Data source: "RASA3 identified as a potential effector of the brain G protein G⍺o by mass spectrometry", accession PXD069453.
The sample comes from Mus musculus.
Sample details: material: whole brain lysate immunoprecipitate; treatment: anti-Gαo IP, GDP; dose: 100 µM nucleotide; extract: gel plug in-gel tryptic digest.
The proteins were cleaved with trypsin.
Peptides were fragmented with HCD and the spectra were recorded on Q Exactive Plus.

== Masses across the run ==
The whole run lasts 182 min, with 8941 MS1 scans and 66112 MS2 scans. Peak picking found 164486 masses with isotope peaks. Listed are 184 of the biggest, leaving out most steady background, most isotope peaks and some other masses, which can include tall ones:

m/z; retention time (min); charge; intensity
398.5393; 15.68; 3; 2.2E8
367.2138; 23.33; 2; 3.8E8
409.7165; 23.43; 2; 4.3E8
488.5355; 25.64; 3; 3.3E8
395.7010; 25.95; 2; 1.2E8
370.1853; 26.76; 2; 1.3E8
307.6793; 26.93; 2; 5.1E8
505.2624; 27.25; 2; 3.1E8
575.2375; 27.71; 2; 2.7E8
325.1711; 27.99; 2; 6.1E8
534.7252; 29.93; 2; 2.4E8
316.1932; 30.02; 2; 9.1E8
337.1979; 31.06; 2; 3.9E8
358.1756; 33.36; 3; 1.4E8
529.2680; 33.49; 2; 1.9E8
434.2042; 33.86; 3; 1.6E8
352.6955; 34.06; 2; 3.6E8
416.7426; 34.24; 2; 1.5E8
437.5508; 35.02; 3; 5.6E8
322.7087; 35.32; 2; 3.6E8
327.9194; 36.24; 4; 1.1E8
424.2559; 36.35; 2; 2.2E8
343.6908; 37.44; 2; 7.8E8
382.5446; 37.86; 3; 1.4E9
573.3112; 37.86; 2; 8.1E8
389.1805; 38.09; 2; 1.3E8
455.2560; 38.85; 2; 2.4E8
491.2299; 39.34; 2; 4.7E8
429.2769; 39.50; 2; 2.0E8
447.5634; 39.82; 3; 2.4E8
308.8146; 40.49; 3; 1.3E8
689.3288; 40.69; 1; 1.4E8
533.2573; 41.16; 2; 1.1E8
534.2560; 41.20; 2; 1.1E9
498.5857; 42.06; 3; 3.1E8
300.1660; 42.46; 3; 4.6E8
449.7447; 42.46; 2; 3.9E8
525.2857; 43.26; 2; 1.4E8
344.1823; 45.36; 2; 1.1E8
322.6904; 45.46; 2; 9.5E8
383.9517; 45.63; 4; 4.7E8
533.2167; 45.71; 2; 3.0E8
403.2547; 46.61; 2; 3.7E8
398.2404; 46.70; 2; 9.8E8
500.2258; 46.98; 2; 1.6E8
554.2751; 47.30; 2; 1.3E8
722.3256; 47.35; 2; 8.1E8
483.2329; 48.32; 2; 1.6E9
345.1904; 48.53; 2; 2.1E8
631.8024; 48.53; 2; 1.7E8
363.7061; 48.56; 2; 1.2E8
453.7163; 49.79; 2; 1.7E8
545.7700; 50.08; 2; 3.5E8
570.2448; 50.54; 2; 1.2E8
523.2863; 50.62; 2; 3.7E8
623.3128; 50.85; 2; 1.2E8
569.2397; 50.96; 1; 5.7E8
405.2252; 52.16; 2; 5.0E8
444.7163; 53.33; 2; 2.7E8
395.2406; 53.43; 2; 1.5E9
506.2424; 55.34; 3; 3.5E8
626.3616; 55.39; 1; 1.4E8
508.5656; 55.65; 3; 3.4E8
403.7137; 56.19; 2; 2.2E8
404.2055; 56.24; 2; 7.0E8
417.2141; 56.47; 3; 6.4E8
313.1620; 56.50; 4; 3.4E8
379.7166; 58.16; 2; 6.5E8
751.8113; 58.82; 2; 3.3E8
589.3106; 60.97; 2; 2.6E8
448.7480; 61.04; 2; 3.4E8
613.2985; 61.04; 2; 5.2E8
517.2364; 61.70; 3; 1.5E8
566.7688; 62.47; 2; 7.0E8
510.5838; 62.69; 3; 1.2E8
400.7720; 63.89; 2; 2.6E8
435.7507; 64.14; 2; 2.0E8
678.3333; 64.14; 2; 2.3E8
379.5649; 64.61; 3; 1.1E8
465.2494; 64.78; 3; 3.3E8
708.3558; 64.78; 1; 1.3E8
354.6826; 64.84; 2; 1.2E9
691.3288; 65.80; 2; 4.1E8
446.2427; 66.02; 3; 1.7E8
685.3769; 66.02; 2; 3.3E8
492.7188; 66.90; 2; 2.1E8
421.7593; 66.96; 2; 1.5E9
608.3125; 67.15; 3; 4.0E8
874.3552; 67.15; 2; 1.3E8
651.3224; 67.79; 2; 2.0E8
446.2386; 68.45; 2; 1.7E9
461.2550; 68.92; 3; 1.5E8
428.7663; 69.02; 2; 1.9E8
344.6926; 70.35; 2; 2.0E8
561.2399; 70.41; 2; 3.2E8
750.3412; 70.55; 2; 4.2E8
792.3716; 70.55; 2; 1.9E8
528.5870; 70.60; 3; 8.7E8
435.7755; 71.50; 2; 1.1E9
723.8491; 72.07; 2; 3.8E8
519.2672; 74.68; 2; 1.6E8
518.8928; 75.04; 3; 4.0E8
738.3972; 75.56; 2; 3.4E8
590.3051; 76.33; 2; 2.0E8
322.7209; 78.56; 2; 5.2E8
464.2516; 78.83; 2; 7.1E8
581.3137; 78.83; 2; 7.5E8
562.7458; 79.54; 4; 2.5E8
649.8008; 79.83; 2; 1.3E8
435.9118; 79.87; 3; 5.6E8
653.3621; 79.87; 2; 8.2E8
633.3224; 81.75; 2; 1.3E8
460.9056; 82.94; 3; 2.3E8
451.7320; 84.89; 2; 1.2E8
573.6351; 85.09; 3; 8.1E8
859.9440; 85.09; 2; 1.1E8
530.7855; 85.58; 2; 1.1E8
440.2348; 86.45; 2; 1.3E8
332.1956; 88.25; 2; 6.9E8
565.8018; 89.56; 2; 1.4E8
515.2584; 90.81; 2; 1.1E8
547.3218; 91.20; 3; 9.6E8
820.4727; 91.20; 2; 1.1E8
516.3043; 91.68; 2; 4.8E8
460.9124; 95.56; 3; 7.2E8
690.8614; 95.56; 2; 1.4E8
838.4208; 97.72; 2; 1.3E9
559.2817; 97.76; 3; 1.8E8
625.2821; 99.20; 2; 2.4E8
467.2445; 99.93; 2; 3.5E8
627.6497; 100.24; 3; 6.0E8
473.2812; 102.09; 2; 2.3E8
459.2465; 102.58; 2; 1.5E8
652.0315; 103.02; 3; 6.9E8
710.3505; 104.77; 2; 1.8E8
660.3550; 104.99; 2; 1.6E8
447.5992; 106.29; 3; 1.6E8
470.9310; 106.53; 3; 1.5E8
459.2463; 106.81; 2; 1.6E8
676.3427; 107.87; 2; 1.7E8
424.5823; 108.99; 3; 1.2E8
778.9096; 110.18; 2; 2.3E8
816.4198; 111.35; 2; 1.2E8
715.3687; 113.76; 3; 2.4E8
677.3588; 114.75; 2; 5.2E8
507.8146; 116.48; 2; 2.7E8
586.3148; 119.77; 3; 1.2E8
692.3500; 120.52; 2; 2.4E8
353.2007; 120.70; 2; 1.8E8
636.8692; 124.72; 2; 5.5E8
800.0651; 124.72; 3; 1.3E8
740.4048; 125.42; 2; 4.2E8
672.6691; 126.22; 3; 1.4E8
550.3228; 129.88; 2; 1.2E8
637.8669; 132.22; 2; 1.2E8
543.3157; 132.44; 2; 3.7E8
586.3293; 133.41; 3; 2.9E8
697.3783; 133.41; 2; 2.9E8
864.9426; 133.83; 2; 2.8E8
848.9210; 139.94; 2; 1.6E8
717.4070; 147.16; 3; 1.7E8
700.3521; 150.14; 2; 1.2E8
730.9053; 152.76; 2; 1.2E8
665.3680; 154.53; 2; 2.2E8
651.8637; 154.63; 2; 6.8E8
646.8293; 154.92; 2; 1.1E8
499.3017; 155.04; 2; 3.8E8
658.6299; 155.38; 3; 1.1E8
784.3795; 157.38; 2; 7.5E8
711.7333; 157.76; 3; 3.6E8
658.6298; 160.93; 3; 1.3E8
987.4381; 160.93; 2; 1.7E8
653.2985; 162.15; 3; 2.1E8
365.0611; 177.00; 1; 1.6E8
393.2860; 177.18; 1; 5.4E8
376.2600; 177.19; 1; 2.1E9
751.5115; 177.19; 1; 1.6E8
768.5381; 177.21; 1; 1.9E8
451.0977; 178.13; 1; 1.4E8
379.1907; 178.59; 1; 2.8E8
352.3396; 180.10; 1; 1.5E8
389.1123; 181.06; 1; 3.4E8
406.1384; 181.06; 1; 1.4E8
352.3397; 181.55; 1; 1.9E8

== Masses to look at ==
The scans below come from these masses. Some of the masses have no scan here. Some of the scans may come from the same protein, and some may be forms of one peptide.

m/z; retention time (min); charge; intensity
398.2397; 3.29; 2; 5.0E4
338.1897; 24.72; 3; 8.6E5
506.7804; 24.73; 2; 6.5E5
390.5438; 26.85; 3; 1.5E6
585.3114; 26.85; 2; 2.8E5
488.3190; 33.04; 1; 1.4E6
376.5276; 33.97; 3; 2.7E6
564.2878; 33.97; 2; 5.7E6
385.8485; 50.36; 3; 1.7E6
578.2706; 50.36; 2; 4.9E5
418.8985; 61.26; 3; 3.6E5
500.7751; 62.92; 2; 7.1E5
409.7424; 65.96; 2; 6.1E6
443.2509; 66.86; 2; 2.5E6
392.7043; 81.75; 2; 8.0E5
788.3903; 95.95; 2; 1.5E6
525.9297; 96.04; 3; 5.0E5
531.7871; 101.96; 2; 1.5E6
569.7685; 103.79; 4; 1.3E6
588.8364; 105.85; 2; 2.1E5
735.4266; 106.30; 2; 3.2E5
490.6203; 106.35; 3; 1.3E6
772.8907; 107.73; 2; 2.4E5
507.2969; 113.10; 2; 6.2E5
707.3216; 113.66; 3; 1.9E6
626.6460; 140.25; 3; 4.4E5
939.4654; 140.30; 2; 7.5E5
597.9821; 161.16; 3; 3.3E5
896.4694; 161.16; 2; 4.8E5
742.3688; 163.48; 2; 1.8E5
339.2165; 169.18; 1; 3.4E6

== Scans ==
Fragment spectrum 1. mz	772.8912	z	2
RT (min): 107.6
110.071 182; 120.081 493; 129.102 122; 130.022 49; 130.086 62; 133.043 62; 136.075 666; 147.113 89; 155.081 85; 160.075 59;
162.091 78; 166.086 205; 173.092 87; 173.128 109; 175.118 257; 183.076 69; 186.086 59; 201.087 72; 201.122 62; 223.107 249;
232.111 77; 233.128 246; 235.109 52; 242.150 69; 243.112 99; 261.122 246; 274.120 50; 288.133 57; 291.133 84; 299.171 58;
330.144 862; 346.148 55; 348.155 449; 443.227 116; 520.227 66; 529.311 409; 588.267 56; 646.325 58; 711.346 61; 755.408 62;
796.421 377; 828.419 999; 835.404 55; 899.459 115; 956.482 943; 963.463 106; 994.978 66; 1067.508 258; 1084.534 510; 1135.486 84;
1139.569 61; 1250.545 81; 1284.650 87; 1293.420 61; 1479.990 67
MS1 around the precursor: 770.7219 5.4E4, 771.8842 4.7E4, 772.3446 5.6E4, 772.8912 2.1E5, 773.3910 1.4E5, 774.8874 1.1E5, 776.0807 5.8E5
Rank 1: (+42.01)-AFSIQGAPSDSGPLR
Posterior probability: 85%
Could also be: n/a
From: Amphiphysin (Amph, Q7TQF7)
Peak annotations: imm(F) (120.08) | internal GP (155.08) | internal SI-CO (173.13) | y(1) (175.12) | internal QG (186.09) | internal SI (201.12) | a(2) (233.13) | internal FS (235.11) | internal IQ (242.15) | b(2)-H2O (243.11) | b(2) (261.12) | internal IQG (299.17) | b(3)-H2O (330.14) | b(3) (348.16) | b(4)-H2O (443.23) | y(5) (529.31) | b(6) (646.33) | y(8) (828.42) | y(9) (899.46) | y(10) (956.48) | y(11)-NH3 (1067.51) | y(11) (1084.53) | y(13) (1284.65)

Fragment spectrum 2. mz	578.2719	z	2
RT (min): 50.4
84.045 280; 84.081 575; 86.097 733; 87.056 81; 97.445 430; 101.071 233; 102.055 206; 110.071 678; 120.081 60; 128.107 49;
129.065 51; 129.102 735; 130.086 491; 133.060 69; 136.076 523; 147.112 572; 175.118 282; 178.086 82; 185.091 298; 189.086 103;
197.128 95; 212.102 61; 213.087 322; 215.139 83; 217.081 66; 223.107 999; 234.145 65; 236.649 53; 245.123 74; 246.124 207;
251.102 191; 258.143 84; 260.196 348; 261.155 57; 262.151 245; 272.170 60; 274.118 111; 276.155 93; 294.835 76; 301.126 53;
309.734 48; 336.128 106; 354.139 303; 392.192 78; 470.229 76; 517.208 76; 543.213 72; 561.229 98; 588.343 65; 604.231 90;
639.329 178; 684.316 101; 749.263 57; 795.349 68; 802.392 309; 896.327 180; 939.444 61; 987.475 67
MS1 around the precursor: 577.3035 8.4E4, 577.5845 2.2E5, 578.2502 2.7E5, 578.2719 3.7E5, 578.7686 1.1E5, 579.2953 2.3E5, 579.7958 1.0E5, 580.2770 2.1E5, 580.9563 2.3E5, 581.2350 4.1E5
Rank 1: SEHYSYELK
Posterior probability: 99%
Could also be: n/a
From: Beta-hexosaminidase subunit beta (Hexb, P20060)
Peak annotations: imm(E-H2O) (84.05) | imm(K-NH3) (84.08) | imm(L/I) (86.10) | imm(E) (102.06) | imm(H) (110.07) | y(1)-H2O (129.10) | y(1)-NH3 (130.09) | imm(Y) (136.08) | y(1) (147.11) | a(2) (189.09) | b(2) (217.08) | internal YS-CO (223.11) | internal YS (251.10) | y(2) (260.20) | internal HY (301.13) | b(3)-H2O (336.13) | b(3) (354.14) | y(7)++ (470.23) | b(4) (517.21) | b(5) (604.23) | y(5) (639.33) | y(6) (802.39) | b(7) (896.33) | y(7) (939.44)

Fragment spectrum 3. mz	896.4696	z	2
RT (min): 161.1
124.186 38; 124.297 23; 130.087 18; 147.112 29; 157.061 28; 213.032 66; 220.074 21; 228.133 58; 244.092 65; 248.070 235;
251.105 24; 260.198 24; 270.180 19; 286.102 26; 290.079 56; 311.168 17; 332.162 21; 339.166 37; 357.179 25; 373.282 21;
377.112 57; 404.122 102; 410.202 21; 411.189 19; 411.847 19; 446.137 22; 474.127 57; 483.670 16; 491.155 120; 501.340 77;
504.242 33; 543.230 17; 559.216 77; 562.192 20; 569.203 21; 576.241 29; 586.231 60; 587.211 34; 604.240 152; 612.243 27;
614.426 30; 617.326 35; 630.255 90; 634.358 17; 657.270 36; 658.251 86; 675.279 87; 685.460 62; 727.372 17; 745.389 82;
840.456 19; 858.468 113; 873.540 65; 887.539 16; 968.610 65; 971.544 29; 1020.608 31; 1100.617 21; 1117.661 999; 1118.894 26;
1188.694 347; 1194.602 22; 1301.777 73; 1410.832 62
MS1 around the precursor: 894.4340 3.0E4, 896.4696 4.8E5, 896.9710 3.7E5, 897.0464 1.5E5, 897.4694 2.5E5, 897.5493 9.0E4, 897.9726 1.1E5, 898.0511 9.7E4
Rank 1: SC(+57.02)ENLAPFSTALQLLK
Posterior probability: 99%
Could also be: n/a
From: Aminoacyl tRNA synthase complex-interacting multifunctional protein 2 (Aimp2, Q8R010)
Peak annotations: y(1)-NH3 (130.09) | y(1) (147.11) | a(2) (220.07) | internal NL (228.13) | internal EN (244.09) | b(2) (248.07) | y(2) (260.20) | internal C(+57.02)E (290.08) | internal PFS (332.16) | internal ENL-H2O (339.17) | internal ENL (357.18) | y(3) (373.28) | b(3) (377.11) | internal C(+57.02)EN (404.12) | b(4)-NH3 (474.13) | b(4) (491.16) | y(4) (501.34) | internal PFSTA (504.24) | a(5) (576.24) | b(5)-H2O (586.23) | b(5)-NH3 (587.21) | b(5) (604.24) | y(5) (614.43) | internal PFSTAL (617.33) | b(6)-H2O (657.27) | b(6)-NH3 (658.25) | b(6) (675.28) | y(6) (685.46) | y(8) (873.54) | y(9) (1020.61) | y(10) (1117.66) | y(11) (1188.69) | y(12) (1301.78)

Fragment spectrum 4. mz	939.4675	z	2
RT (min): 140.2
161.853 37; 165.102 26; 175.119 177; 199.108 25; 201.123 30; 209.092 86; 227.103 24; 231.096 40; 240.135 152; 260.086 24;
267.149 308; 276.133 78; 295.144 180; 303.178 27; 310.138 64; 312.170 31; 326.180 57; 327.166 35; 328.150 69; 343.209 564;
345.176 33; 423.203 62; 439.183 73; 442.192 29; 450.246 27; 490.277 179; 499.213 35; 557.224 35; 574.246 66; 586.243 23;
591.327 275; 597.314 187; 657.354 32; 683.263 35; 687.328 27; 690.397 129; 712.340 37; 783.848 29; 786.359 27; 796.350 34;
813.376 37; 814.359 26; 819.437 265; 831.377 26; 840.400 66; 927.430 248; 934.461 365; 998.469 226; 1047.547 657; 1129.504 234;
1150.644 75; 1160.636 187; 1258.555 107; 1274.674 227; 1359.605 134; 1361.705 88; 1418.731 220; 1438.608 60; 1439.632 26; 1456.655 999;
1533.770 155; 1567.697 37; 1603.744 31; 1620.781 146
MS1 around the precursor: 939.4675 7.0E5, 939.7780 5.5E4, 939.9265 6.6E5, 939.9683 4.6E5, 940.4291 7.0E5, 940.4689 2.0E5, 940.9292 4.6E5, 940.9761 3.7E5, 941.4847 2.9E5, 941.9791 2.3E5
Rank 1: GSISDGSNILDEVTFPAR
Posterior probability: 99%
Could also be: n/a
From: Membrane protein MLC1 (Mlc1, Q8VHK5)
Peak annotations: y(1) (175.12) | internal SI (201.12) | b(3)-H2O (240.14) | internal SDG (260.09) | y(3)-NH3 (326.18) | b(4)-H2O (327.17) | y(3) (343.21) | b(4) (345.18) | b(5)-H2O (442.19) | y(4) (490.28) | b(6)-H2O (499.21) | b(7)-H2O (586.24) | y(5) (591.33) | y(6) (690.40) | b(9)-H2O (813.38) | b(9)-NH3 (814.36) | y(7) (819.44) | b(9) (831.38) | y(8) (934.46) | y(9) (1047.55) | y(10) (1160.64) | y(11) (1274.67) | y(12) (1361.71) | y(13) (1418.73) | y(14) (1533.77) | y(15)-NH3 (1603.74) | y(15) (1620.78)

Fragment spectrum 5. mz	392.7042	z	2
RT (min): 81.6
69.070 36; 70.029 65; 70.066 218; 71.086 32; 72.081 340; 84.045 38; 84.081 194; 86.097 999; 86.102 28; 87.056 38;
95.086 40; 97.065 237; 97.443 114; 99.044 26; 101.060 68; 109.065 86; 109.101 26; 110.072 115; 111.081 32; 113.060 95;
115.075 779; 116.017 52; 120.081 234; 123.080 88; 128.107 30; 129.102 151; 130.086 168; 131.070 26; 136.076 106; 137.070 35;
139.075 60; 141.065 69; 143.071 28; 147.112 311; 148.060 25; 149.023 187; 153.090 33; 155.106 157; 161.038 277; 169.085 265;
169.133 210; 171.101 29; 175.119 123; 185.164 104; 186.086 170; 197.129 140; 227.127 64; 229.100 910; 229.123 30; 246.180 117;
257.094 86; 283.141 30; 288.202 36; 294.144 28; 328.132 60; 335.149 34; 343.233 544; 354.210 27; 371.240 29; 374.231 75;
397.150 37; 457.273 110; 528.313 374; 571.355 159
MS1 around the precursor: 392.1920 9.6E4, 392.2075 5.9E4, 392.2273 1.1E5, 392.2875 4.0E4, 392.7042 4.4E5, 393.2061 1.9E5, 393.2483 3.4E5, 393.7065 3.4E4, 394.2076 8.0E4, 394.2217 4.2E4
Rank 1: C(+39.99)IANPVK
Posterior probability: 75%
Could also be: n/a
From: Isoaspartyl peptidase/L-asparaginase (Asrgl1, Q8C0M9), if the peptide is right
Peak annotations: imm(P) (70.07) | imm(V) (72.08) | imm(K-NH3) (84.08) | imm(L/I) (86.10) | imm(N) (87.06) | a(1) (116.02) | y(1)-H2O (129.10) | y(1)-NH3 (130.09) | y(1) (147.11) | internal PV-CO (169.13) | internal AN (186.09) | internal PV (197.13) | a(2) (229.10) | y(2) (246.18) | b(2) (257.09) | internal ANP (283.14) | b(3) (328.13) | y(3) (343.23) | y(4) (457.27) | y(5) (528.31)

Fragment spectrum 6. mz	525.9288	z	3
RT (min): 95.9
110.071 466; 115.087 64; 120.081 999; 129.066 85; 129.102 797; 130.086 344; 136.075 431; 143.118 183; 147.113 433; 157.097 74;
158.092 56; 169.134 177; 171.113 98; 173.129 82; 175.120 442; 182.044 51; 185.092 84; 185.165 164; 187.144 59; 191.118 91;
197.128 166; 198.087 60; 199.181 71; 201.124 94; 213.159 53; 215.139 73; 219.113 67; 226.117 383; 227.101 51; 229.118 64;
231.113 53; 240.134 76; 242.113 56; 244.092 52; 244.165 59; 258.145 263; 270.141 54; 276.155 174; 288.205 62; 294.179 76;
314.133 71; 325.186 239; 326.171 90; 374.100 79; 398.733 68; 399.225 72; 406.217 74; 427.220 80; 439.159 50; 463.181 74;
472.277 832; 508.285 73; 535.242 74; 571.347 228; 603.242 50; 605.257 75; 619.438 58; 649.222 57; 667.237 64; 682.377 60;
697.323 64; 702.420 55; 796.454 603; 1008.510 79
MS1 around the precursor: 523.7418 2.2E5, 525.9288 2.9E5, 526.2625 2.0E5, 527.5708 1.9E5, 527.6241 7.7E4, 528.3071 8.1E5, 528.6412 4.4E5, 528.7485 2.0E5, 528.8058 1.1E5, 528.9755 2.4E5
Rank 1: FAEDM(+15.99)GIPQVPVEK
Posterior probability: 99%
Could also be: n/a
From: Isoaspartyl peptidase/L-asparaginase (Asrgl1, Q8C0M9)
Peak annotations: imm(F) (120.08) | y(1)-H2O (129.10) | y(1)-NH3 (130.09) | internal GI-CO (143.12) | y(1) (147.11) | internal VP-CO (169.13) | internal GI (171.11) | a(2) (191.12) | internal VP (197.13) | internal VE-CO (201.12) | b(2) (219.11) | internal PQ (226.12) | internal VE (229.12) | y(2)-H2O (258.15) | y(2) (276.16) | internal PQV (325.19) | internal PVE (326.17) | y(7)++ (398.73) | b(4) (463.18) | y(4) (472.28) | y(5) (571.35) | b(6)-CH4SO (603.24) | b(6)-H2O (649.22) | b(6) (667.24) | y(6)-NH3 (682.38) | y(7) (796.45)

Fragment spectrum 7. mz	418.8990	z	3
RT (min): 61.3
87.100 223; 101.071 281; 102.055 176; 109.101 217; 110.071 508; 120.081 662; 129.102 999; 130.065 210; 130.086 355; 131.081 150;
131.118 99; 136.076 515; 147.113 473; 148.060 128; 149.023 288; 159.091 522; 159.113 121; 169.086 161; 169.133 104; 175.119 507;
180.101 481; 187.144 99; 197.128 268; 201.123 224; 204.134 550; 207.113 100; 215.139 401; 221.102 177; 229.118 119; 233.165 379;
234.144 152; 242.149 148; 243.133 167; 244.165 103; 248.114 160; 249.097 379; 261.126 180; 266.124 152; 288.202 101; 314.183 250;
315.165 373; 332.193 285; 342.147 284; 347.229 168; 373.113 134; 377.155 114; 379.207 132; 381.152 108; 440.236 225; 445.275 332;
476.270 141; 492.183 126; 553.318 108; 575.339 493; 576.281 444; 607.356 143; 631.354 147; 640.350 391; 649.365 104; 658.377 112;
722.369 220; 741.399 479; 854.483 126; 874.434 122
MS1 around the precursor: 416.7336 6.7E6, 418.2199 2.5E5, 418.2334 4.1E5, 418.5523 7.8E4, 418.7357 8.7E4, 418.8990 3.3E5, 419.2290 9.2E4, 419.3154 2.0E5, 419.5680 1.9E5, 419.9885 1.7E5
Rank 1: IESALTSLHQR
Posterior probability: 99%
Could also be: n/a
From: Neuronal pentraxin-1 (Nptx1, Q62443)
Peak annotations: imm(Q) (101.07) | imm(E) (102.06) | imm(H) (110.07) | y(1) (175.12) | a(2) (215.14) | b(2) (243.13) | y(3) (440.24) | y(4) (553.32) | y(5) (640.35) | y(6) (741.40) | y(7) (854.48)

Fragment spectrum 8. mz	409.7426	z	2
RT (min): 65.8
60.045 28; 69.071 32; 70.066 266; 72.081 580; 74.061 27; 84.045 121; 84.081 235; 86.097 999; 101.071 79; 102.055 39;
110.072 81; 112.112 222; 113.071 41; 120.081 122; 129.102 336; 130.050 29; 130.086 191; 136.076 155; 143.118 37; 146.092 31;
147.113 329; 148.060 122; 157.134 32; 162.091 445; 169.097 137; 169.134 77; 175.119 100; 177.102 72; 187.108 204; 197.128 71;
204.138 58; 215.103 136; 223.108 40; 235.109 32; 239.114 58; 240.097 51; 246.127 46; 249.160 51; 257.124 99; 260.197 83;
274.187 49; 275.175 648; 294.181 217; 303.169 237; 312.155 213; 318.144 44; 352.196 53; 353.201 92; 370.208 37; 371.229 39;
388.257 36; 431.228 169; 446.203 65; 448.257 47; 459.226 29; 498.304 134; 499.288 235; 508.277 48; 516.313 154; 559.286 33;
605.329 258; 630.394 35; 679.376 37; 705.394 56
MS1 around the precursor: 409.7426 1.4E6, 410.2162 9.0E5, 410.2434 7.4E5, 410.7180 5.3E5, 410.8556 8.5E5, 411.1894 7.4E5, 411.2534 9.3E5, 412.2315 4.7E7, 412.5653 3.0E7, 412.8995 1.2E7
Rank 1: (+26.02)-LYGAQIK
Posterior probability: 80%
Could also be: n/a
From: CBY1-interacting BAR domain-containing protein 2 (Cibar2, Q3V2J0), if the peptide is right
Peak annotations: imm(Q-NH3) (84.05) | imm(K-NH3) (84.08) | imm(L/I) (86.10) | imm(Q) (101.07) | a(1) (112.11) | y(1)-H2O (129.10) | y(1)-NH3 (130.09) | imm(Y) (136.08) | y(1) (147.11) | internal GAQ (257.12) | y(2) (260.20) | a(2) (275.18) | b(2) (303.17) | internal GAQI (370.21) | y(3)-NH3 (371.23) | y(3) (388.26) | b(4) (431.23) | y(5)-NH3 (499.29) | y(5) (516.31) | b(5) (559.29) | y(6) (679.38)

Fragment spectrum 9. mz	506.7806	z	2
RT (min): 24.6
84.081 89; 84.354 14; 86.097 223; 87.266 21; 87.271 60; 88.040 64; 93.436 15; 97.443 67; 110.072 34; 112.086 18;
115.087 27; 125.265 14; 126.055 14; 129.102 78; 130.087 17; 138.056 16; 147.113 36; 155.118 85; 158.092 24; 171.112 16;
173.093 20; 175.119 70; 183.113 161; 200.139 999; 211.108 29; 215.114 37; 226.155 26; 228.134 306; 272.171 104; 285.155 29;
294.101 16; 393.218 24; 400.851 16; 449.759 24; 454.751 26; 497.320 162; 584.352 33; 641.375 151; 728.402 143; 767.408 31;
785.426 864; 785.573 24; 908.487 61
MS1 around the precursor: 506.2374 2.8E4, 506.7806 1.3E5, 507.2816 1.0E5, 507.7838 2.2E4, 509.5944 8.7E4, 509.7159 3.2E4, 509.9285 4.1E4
Rank 1: NLGSGSPKPR
Posterior probability: 99%
Could also be: n/a
From: Dihydropyrimidinase-related protein 2 (Dpysl2, A0AAQ4VMY7)
Peak annotations: imm(K-NH3) (84.08) | imm(L/I) (86.10) | imm(R-NH3) (112.09) | y(1)-NH3 (158.09) | internal LG (171.11) | y(1) (175.12) | a(2) (200.14) | b(2)-NH3 (211.11) | internal PK (226.16) | b(2) (228.13) | y(2) (272.17) | b(3) (285.16) | y(8)++ (393.22) | y(9)++ (449.76) | y(4) (497.32) | y(5) (584.35) | y(6) (641.38) | y(7) (728.40) | y(8)-H2O (767.41) | y(8) (785.43)

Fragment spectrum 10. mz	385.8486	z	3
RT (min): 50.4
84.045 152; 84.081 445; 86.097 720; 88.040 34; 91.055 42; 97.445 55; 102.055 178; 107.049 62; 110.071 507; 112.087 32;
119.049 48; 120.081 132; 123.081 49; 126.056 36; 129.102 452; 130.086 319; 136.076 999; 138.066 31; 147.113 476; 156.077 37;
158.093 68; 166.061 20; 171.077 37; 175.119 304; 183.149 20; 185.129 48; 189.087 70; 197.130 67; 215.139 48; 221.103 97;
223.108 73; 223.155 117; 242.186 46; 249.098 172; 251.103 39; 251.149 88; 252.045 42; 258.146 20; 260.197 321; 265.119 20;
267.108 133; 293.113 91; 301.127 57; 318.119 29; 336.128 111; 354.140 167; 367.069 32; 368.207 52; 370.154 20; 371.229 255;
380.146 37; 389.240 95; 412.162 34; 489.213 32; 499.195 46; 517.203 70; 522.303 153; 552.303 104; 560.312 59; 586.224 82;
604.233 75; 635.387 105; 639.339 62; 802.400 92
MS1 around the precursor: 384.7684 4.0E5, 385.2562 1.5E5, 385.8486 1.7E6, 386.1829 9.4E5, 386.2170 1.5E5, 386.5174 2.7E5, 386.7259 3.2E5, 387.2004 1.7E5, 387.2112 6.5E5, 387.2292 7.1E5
The same neutral mass as scan 2, at another charge and at about the same time. Recurring here: that scan's b(3), b(4), b(5), y(1), y(2), y(5) and y(6).
Rank 1: SEHYSYELK
Posterior probability: 99%
Could also be: n/a
From: Beta-hexosaminidase subunit beta (Hexb, P20060)
Peak annotations: imm(E-H2O) (84.05) | imm(K-NH3) (84.08) | imm(L/I) (86.10) | imm(E) (102.06) | imm(H) (110.07) | y(1)-H2O (129.10) | y(1)-NH3 (130.09) | imm(Y) (136.08) | y(1) (147.11) | a(2) (189.09) | internal YS-CO (223.11) | y(2)-H2O (242.19) | internal EH-H2O (249.10) | internal YS (251.10) | y(2) (260.20) | internal YE-CO (265.12) | internal EH (267.11) | internal YE (293.11) | internal HY (301.13) | b(3)-H2O (336.13) | b(3) (354.14) | y(3)-H2O (371.23) | internal SYE (380.15) | y(3) (389.24) | b(4)-H2O (499.20) | b(4) (517.20) | y(4) (552.30) | b(5)-H2O (586.22) | b(5) (604.23) | y(5) (639.34) | y(6) (802.40)

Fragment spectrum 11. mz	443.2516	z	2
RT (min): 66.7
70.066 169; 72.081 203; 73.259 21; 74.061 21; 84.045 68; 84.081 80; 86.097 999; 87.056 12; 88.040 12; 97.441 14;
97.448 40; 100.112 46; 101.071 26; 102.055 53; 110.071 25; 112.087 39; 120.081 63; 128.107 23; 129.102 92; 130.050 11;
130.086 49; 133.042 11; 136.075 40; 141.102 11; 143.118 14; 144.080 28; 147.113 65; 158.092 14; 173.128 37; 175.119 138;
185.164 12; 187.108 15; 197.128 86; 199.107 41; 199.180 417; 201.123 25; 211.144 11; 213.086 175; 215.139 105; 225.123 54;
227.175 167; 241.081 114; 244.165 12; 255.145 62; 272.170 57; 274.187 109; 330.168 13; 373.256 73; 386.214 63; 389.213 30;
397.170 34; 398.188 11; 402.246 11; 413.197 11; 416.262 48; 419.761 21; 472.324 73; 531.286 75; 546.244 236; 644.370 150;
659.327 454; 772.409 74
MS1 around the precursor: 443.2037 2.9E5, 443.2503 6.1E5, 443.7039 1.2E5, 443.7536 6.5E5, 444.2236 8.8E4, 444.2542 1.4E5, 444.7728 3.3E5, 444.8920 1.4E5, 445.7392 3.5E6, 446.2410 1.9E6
Rank 1: LLLC(+57.02)NPR
Posterior probability: 99%
Could also be: n/a
From: Neurofibromin (Nf1, Q04690)
Peak annotations: imm(P) (70.07) | imm(L/I) (86.10) | imm(N) (87.06) | imm(R-NH3) (112.09) | imm(C(cam)) (133.04) | y(1)-NH3 (158.09) | y(1) (175.12) | a(2) (199.18) | b(2) (227.18) | y(2)-NH3 (255.15) | y(2) (272.17) | y(5)++ (330.17) | y(3) (386.21) | y(4) (546.24) | y(5) (659.33) | y(6) (772.41)

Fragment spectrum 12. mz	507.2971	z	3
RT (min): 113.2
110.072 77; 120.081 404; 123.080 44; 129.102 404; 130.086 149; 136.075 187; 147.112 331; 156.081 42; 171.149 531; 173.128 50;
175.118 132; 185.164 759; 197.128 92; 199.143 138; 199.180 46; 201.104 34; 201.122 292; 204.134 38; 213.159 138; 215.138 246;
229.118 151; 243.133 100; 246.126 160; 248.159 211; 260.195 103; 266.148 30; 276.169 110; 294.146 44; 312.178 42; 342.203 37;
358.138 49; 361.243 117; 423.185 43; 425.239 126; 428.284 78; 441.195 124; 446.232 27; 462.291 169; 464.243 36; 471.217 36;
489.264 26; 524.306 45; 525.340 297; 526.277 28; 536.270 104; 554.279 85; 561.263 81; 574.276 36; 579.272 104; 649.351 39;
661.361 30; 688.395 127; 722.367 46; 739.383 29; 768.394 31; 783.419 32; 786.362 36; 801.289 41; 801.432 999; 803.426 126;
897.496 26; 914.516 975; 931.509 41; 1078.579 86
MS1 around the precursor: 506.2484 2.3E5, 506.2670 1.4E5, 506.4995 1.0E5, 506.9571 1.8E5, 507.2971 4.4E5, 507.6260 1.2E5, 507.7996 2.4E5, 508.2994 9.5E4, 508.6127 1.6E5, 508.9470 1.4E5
Rank 1: VVEIFKDYPPAIK as its M+1 isotope
Posterior probability: 90%
Could also be: n/a
From: Membrane protein MLC1 (Mlc1, Q8VHK5)
Peak annotations: imm(F) (120.08) | y(1)-H2O (129.10) | y(1)-NH3 (130.09) | imm(Y) (136.08) | y(1) (147.11) | a(2) (171.15) | b(2) (199.14) | y(2) (260.20) | internal PPA (266.15) | internal VEI (342.20) | y(4) (428.28) | internal VEIF (489.26) | y(5) (525.34) | y(6) (688.40) | y(7) (803.43) | y(8) (931.51) | y(9) (1078.58)

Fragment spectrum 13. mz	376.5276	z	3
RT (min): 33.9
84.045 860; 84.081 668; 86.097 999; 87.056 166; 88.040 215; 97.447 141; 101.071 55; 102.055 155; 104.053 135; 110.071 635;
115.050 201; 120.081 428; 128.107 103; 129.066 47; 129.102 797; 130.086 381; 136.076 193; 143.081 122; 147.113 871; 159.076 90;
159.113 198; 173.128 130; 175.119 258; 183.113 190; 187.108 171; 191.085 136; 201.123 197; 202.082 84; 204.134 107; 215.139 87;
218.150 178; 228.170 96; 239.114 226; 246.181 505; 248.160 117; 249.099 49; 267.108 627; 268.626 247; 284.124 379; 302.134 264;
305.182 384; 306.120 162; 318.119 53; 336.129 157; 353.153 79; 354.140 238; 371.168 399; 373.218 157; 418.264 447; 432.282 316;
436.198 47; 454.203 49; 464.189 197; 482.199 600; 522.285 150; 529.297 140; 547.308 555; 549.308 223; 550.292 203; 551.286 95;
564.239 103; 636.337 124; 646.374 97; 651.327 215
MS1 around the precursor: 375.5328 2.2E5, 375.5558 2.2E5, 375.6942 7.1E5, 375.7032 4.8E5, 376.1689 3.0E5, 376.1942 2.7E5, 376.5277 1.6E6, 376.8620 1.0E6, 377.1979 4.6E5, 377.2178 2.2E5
Rank 1: HESQVDSVVK
Posterior probability: 99%
Could also be: n/a
From: Receptor expression-enhancing protein (Reep5, G3X8R0)
Peak annotations: imm(E-H2O) (84.05) | imm(K-NH3) (84.08) | imm(D) (88.04) | imm(Q) (101.07) | imm(E) (102.06) | imm(H) (110.07) | y(1)-H2O (129.10) | y(1)-NH3 (130.09) | y(1) (147.11) | y(3)++ (173.13) | y(2)-H2O (228.17) | a(2) (239.11) | y(2) (246.18) | b(2)-H2O (249.10) | b(2) (267.11) | internal VDS-H2O (284.12) | internal VDS (302.13) | b(3)-H2O (336.13) | b(3) (354.14) | y(4) (432.28) | a(4) (454.20) | b(4)-H2O (464.19) | b(4) (482.20) | y(5)-H2O (529.30) | y(5) (547.31) | b(5)-NH3 (564.24) | y(6) (646.37)

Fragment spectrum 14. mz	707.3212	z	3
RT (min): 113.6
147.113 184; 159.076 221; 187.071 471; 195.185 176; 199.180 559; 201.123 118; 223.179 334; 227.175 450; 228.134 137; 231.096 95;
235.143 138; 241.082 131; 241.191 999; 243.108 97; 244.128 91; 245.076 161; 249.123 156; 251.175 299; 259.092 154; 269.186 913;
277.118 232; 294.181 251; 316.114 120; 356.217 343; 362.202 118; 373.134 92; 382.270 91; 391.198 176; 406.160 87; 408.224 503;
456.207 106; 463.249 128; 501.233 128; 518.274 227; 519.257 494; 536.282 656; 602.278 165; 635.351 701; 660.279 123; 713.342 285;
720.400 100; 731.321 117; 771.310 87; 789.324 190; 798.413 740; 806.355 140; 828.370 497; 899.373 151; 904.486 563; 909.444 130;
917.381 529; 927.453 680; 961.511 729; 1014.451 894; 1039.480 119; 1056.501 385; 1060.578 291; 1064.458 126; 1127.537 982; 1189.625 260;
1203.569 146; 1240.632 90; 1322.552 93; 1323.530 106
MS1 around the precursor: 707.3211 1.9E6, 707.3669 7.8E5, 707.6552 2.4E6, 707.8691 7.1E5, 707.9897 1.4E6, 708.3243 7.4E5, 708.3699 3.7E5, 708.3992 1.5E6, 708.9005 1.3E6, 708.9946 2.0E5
Rank 1: ADETKDEQFEEYVQNFK
Posterior probability: 99%
Could also be: n/a
From: Amphiphysin (Amph, Q7TQF7)
Peak annotations: y(1) (147.11) | a(2) (159.08) | b(2) (187.07) | y(2) (294.18) | b(3) (316.11) | internal DEQ (373.13) | y(3)-NH3 (391.20) | internal FEE (406.16) | y(3) (408.22) | internal KDEQ (501.23) | y(4)-H2O (518.27) | y(4)-NH3 (519.26) | y(4) (536.28) | y(5) (635.35) | b(6) (660.28) | b(7)-H2O (771.31) | b(7) (789.32) | y(6) (798.41) | b(8)-H2O (899.37) | y(7)-H2O (909.44) | b(8) (917.38) | y(7) (927.45) | y(8)-NH3 (1039.48) | y(8) (1056.50) | b(9) (1064.46) | y(9) (1203.57)

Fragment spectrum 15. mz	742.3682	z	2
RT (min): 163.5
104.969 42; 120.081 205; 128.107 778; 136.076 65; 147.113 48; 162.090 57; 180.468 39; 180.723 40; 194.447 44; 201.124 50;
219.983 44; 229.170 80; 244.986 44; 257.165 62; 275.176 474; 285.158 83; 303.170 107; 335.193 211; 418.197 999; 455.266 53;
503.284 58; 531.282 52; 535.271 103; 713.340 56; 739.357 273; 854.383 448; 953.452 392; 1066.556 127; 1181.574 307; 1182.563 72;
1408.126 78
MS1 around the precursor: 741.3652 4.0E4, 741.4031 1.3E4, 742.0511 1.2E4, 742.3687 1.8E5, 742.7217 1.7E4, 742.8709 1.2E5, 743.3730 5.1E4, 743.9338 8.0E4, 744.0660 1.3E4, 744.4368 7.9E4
Rank 1: (+42.01)-LFDLVDGFAESTK
Posterior probability: 85%
Could also be: n/a
From: Neurofibromin (Nf1, Q04690)
Peak annotations: imm(F) (120.08) | a(1) (128.11) | y(1) (147.11) | a(2) (275.18) | b(2)-H2O (285.16) | b(2) (303.17) | y(3) (335.19) | b(3) (418.20) | a(4) (503.28) | b(4) (531.28) | y(5) (535.27) | y(7) (739.36) | y(8) (854.38) | y(9) (953.45) | y(10) (1066.56) | y(11) (1181.57)

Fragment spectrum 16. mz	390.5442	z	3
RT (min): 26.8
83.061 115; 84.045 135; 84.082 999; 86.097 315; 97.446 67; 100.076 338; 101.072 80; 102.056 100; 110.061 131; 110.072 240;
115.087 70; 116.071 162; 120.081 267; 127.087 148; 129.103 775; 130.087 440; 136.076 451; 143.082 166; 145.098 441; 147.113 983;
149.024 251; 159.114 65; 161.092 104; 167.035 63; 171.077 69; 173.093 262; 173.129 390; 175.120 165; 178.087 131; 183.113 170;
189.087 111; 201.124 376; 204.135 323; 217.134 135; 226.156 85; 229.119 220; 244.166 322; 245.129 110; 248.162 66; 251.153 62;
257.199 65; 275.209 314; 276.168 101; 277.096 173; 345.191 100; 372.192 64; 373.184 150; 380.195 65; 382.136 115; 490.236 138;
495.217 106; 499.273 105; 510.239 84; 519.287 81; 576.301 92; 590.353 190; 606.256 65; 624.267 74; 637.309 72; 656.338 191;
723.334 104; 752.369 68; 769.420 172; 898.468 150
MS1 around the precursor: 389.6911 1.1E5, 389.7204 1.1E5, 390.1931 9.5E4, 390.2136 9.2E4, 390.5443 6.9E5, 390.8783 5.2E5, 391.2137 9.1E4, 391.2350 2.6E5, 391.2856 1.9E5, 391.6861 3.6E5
Rank 1: ATVELHEDKK
Posterior probability: 99%
Could also be: n/a
From: [Pyruvate dehydrogenase (acetyl-transferring)] kinase isozyme 3, mitochondrial (Pdk3, Q922H2)
Peak annotations: imm(E-H2O) (84.05) | imm(K-NH3) (84.08) | imm(L/I) (86.10) | imm(E) (102.06) | imm(H) (110.07) | y(1)-H2O (129.10) | y(1)-NH3 (130.09) | a(2) (145.10) | y(1) (147.11) | b(2) (173.09) | a(3) (244.17) | y(2)-H2O (257.20) | y(2) (275.21) | internal ELH (380.20) | internal HED (382.14) | y(8)++ (499.27) | y(5) (656.34) | y(6) (769.42) | y(7) (898.47)

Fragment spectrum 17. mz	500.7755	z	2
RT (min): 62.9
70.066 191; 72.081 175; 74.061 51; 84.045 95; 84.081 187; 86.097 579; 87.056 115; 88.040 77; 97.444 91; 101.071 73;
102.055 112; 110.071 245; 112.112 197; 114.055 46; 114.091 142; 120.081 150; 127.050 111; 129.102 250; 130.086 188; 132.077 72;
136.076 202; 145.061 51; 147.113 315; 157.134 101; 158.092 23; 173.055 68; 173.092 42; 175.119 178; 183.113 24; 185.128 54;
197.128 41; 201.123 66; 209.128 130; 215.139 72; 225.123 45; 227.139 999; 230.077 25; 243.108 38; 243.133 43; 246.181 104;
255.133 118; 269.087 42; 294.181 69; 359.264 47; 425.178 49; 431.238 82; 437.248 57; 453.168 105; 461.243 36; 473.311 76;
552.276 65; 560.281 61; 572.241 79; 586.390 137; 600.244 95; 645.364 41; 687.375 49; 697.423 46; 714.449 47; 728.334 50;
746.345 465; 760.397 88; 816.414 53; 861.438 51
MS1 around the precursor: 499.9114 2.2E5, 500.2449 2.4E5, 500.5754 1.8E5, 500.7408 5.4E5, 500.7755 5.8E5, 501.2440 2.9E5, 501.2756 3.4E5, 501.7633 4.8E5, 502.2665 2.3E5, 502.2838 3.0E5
Rank 1: GDNQLNLVK
Posterior probability: 98%
Could also be: n/a
From: Isoleucine--tRNA ligase, cytoplasmic (Iars1, Q8BU30)
Peak annotations: imm(V) (72.08) | imm(Q-NH3) (84.05) | imm(K-NH3) (84.08) | imm(L/I) (86.10) | imm(N) (87.06) | imm(D) (88.04) | imm(Q) (101.07) | y(1)-H2O (129.10) | y(1)-NH3 (130.09) | a(2) (145.06) | y(1) (147.11) | b(2) (173.06) | y(2) (246.18) | b(3)-H2O (269.09) | y(3) (359.26) | y(4) (473.31) | y(5) (586.39) | y(6)-NH3 (697.42) | y(6) (714.45)

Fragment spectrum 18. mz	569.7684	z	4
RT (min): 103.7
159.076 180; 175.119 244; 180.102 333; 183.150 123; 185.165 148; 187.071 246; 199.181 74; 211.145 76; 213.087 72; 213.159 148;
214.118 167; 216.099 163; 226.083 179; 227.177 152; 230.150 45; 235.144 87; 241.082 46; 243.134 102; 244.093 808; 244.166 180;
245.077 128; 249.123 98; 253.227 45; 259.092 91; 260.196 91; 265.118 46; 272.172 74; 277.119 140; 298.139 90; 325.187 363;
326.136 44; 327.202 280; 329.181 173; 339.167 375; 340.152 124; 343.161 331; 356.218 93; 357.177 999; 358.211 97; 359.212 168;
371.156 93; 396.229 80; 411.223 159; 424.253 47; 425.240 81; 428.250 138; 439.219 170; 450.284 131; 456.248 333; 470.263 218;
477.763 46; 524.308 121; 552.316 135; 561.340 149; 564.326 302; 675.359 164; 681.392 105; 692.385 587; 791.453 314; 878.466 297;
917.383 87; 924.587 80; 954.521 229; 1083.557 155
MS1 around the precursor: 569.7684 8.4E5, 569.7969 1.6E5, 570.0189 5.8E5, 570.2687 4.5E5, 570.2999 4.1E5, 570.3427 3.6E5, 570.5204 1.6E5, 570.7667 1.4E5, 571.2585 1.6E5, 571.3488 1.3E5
Compared with scan 14, this peptide measures about 156.10 Da heavier. The peaks in common include that scan's b(2) and b(8). Moved by the same mass: scan 14's y(2) to 450.28 (y(3) here), y(3) to 564.33 (y(4) here), y(4) to 692.39 (y(5) here), y(5) to 791.45 (y(6) here), y(6) to 954.52 (y(7) here).
Rank 1: ADETKDEQFEEYVQNFKR
Posterior probability: 99%
Could also be: n/a
From: Amphiphysin (Amph, Q7TQF7)
Peak annotations: a(2) (159.08) | y(1) (175.12) | b(2) (187.07) | y(6)++ (396.23) | y(3) (450.28) | y(7)++ (477.76) | y(4) (564.33) | y(5)-NH3 (675.36) | y(5) (692.39) | y(6) (791.45) | b(8) (917.38) | y(7) (954.52) | y(8) (1083.56)

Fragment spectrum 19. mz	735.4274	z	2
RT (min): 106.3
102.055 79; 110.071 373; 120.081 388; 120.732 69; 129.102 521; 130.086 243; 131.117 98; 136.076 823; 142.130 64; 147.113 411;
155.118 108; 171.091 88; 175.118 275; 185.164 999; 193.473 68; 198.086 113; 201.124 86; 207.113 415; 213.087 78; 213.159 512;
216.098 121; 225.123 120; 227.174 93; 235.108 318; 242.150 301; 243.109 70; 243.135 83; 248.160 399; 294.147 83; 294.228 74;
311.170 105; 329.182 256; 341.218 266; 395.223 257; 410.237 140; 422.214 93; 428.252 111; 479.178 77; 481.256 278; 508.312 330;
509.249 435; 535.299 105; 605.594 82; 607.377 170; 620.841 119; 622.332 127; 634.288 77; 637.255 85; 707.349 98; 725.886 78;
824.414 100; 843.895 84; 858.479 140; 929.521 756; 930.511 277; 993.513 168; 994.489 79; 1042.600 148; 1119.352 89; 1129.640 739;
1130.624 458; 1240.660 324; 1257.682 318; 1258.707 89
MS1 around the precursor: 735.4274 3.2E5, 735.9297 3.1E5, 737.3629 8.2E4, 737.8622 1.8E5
Rank 1: VLQSIANHVLFTK
Posterior probability: 99%
Could also be: n/a
From: Neurofibromin (Nf1, Q04690)
Peak annotations: imm(H) (110.07) | imm(F) (120.08) | y(1)-H2O (129.10) | y(1)-NH3 (130.09) | y(1) (147.11) | a(2) (185.16) | internal QS-H2O (198.09) | internal SI (201.12) | b(2) (213.16) | internal QS (216.10) | internal LQ (242.15) | y(2) (248.16) | internal LQS-H2O (311.17) | internal LQS (329.18) | b(3) (341.22) | y(3) (395.22) | b(4)-H2O (410.24) | internal ANHV (422.21) | b(4) (428.25) | y(4) (508.31) | y(5) (607.38) | y(11)-NH3++ (620.84) | y(7) (858.48) | y(8) (929.52) | y(9) (1042.60) | y(10) (1129.64) | y(11)-NH3 (1240.66) | y(11) (1257.68)

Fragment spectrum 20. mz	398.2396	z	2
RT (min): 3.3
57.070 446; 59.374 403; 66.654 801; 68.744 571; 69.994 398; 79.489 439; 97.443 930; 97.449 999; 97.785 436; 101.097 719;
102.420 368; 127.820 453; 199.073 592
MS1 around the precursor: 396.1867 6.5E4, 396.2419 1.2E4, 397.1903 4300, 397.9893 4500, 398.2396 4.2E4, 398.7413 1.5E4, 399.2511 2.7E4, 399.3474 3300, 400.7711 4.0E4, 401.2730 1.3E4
Rank 1: unidentified

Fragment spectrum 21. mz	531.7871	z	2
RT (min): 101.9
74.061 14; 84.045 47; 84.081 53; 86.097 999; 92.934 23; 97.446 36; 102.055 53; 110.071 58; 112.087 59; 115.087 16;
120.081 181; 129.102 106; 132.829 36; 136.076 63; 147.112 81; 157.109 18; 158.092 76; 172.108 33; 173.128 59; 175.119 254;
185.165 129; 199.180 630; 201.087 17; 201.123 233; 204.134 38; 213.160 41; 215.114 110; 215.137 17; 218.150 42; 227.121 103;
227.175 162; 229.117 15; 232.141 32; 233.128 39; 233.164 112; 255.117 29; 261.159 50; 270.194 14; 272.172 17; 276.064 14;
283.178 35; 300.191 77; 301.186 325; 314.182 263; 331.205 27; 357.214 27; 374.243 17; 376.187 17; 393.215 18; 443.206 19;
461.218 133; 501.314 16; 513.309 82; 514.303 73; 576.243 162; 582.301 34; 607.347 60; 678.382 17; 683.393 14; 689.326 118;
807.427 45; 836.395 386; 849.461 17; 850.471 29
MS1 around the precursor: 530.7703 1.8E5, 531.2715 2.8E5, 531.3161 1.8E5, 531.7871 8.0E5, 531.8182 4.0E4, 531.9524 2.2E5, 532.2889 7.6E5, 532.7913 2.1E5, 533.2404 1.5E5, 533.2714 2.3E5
Rank 1: LIFIDC(+57.02)PGK
Posterior probability: 99%
Could also be: n/a
From: Neurofibromin (Nf1, Q04690)
Peak annotations: imm(K-NH3) (84.08) | imm(L/I) (86.10) | imm(F) (120.08) | y(1)-H2O (129.10) | y(1) (147.11) | a(2) (199.18) | internal ID-CO (201.12) | y(2) (204.13) | b(2) (227.18) | internal ID (229.12) | internal IF-CO (233.16) | internal IF (261.16) | internal DC(+57.02) (276.06) | y(3)-H2O (283.18) | y(3) (301.19) | b(3) (374.24) | internal FID (376.19) | y(4)-H2O (443.21) | y(4) (461.22) | y(5) (576.24) | y(6) (689.33) | y(7) (836.40)

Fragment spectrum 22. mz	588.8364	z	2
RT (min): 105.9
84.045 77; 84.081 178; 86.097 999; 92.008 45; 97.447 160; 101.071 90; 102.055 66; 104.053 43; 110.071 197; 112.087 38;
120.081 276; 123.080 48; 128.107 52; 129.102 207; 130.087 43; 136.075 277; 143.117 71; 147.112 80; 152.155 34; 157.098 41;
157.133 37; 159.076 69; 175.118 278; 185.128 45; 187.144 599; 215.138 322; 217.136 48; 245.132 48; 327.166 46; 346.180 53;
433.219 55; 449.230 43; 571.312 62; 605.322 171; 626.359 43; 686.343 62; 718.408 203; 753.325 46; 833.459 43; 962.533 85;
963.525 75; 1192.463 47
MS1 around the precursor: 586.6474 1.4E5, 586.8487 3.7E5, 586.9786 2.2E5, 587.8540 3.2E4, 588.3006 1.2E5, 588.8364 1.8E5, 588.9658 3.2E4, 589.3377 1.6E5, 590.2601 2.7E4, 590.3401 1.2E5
Rank 1: TIMLLGVSSQK
Posterior probability: 99%
Could also be: n/a
From: RAS guanyl-releasing protein 1 (Rasgrp1, Q9Z1S3)
Peak annotations: imm(Q-NH3) (84.05) | imm(K-NH3) (84.08) | imm(L/I) (86.10) | imm(Q) (101.07) | imm(M) (104.05) | y(1)-H2O (129.10) | y(1)-NH3 (130.09) | y(1) (147.11) | internal GV (157.10) | a(2) (187.14) | b(2) (215.14) | internal IM-CO (217.14) | internal IM (245.13) | b(3) (346.18) | y(4) (449.23) | y(6) (605.32) | y(7) (718.41) | y(9) (962.53)

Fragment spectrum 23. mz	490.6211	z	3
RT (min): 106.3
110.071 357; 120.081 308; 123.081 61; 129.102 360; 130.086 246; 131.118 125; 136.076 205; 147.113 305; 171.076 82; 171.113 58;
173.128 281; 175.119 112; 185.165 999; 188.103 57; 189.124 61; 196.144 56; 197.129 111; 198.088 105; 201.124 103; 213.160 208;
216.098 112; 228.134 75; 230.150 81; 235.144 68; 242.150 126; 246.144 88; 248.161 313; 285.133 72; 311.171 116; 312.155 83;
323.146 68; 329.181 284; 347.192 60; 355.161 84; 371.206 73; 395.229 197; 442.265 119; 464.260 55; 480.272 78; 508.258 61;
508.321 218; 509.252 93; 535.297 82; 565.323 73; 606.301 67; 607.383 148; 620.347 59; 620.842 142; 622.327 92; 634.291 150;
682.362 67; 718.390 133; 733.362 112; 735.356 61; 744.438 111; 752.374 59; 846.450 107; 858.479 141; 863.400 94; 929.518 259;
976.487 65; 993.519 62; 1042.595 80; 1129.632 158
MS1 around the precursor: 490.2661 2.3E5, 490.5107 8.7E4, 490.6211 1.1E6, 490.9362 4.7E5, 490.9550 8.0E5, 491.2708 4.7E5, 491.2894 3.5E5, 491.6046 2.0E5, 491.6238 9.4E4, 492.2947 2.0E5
The same neutral mass as scan 19, in a different charge state and at about the same time. Recurring here: scan 19's y(2), y(3), y(4), y(5), y(7), y(8), y(9) and y(10).
Rank 1: VLQSIANHVLFTK
Posterior probability: 99%
Could also be: n/a
From: Neurofibromin (Nf1, Q04690)
Peak annotations: imm(H) (110.07) | imm(F) (120.08) | y(1)-H2O (129.10) | y(1)-NH3 (130.09) | y(1) (147.11) | internal SI-CO (173.13) | a(2) (185.17) | internal QS-CO (188.10) | internal QS-H2O (198.09) | internal SI (201.12) | b(2) (213.16) | internal QS (216.10) | y(2)-H2O (230.15) | internal LQ (242.15) | y(4)-NH3++ (246.14) | y(2) (248.16) | internal LQS-H2O (311.17) | internal ANH (323.15) | internal LQS (329.18) | y(3) (395.23) | internal LQSI (442.27) | internal NHVL (464.26) | y(4) (508.32) | y(10)++ (565.32) | y(5) (607.38) | y(11)-H2O++ (620.35) | y(11)-NH3++ (620.84) | y(6) (744.44) | b(8)-NH3 (846.45) | y(7) (858.48) | y(8) (929.52) | y(9) (1042.60) | y(10) (1129.63)

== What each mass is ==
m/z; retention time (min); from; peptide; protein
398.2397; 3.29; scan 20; no label; -
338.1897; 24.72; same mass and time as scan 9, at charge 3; NLGSGSPKPR; Dpysl2
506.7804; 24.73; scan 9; NLGSGSPKPR; Dpysl2
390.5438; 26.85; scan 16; ATVELHEDKK; Pdk3
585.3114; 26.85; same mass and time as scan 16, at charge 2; ATVELHEDKK; Pdk3
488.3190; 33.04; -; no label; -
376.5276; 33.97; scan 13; HESQVDSVVK; Reep5
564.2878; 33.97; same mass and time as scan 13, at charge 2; HESQVDSVVK; Reep5
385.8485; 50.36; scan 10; SEHYSYELK; Hexb
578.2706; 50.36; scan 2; SEHYSYELK; Hexb
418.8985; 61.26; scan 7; IESALTSLHQR; Nptx1
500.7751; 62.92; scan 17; GDNQLNLVK; Iars1
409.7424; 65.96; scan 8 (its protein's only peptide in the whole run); (+26.02)-LYGAQIK (uncertain); Cibar2, if the peptide is right (rests on one peptide)
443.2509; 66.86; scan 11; LLLC(+57.02)NPR; Nf1
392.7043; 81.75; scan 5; C(+39.99)IANPVK (uncertain); Asrgl1, if the peptide is right
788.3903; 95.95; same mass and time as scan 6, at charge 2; FAEDM(+15.99)GIPQVPVEK; Asrgl1
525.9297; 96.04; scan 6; FAEDM(+15.99)GIPQVPVEK; Asrgl1
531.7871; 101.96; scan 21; LIFIDC(+57.02)PGK; Nf1
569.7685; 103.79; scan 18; ADETKDEQFEEYVQNFKR; Amph
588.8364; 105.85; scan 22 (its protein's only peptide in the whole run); TIMLLGVSSQK; Rasgrp1 (rests on one peptide)
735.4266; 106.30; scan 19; VLQSIANHVLFTK; Nf1
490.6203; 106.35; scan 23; VLQSIANHVLFTK; Nf1
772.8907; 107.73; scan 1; (+42.01)-AFSIQGAPSDSGPLR; Amph
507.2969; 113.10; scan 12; VVEIFKDYPPAIK as its M+1 isotope; Mlc1
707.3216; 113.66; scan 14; ADETKDEQFEEYVQNFK; Amph
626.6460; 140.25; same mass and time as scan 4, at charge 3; GSISDGSNILDEVTFPAR; Mlc1
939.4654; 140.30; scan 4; GSISDGSNILDEVTFPAR; Mlc1
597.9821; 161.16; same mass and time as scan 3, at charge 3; SC(+57.02)ENLAPFSTALQLLK; Aimp2
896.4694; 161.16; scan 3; SC(+57.02)ENLAPFSTALQLLK; Aimp2
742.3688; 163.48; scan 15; (+42.01)-LFDLVDGFAESTK; Nf1
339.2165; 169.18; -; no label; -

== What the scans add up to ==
- Scans 1, 14 and 18: 3 peptides of Amphiphysin (Amph, Q7TQF7). These scans cover residues 31-48 and 242-256 of its 686 residues.
- Scans 4 and 12: 2 peptides of Membrane protein MLC1 (Mlc1, Q8VHK5). These scans cover residues 182-199 and 292-304 of its 382 residues.
- Scans 11, 15, 19, 21 and 23: 4 peptides of Neurofibromin (Nf1, Q04690). These scans cover residues 249-261, 506-512, 1447-1459 and 1708-1716 of its 2841 residues.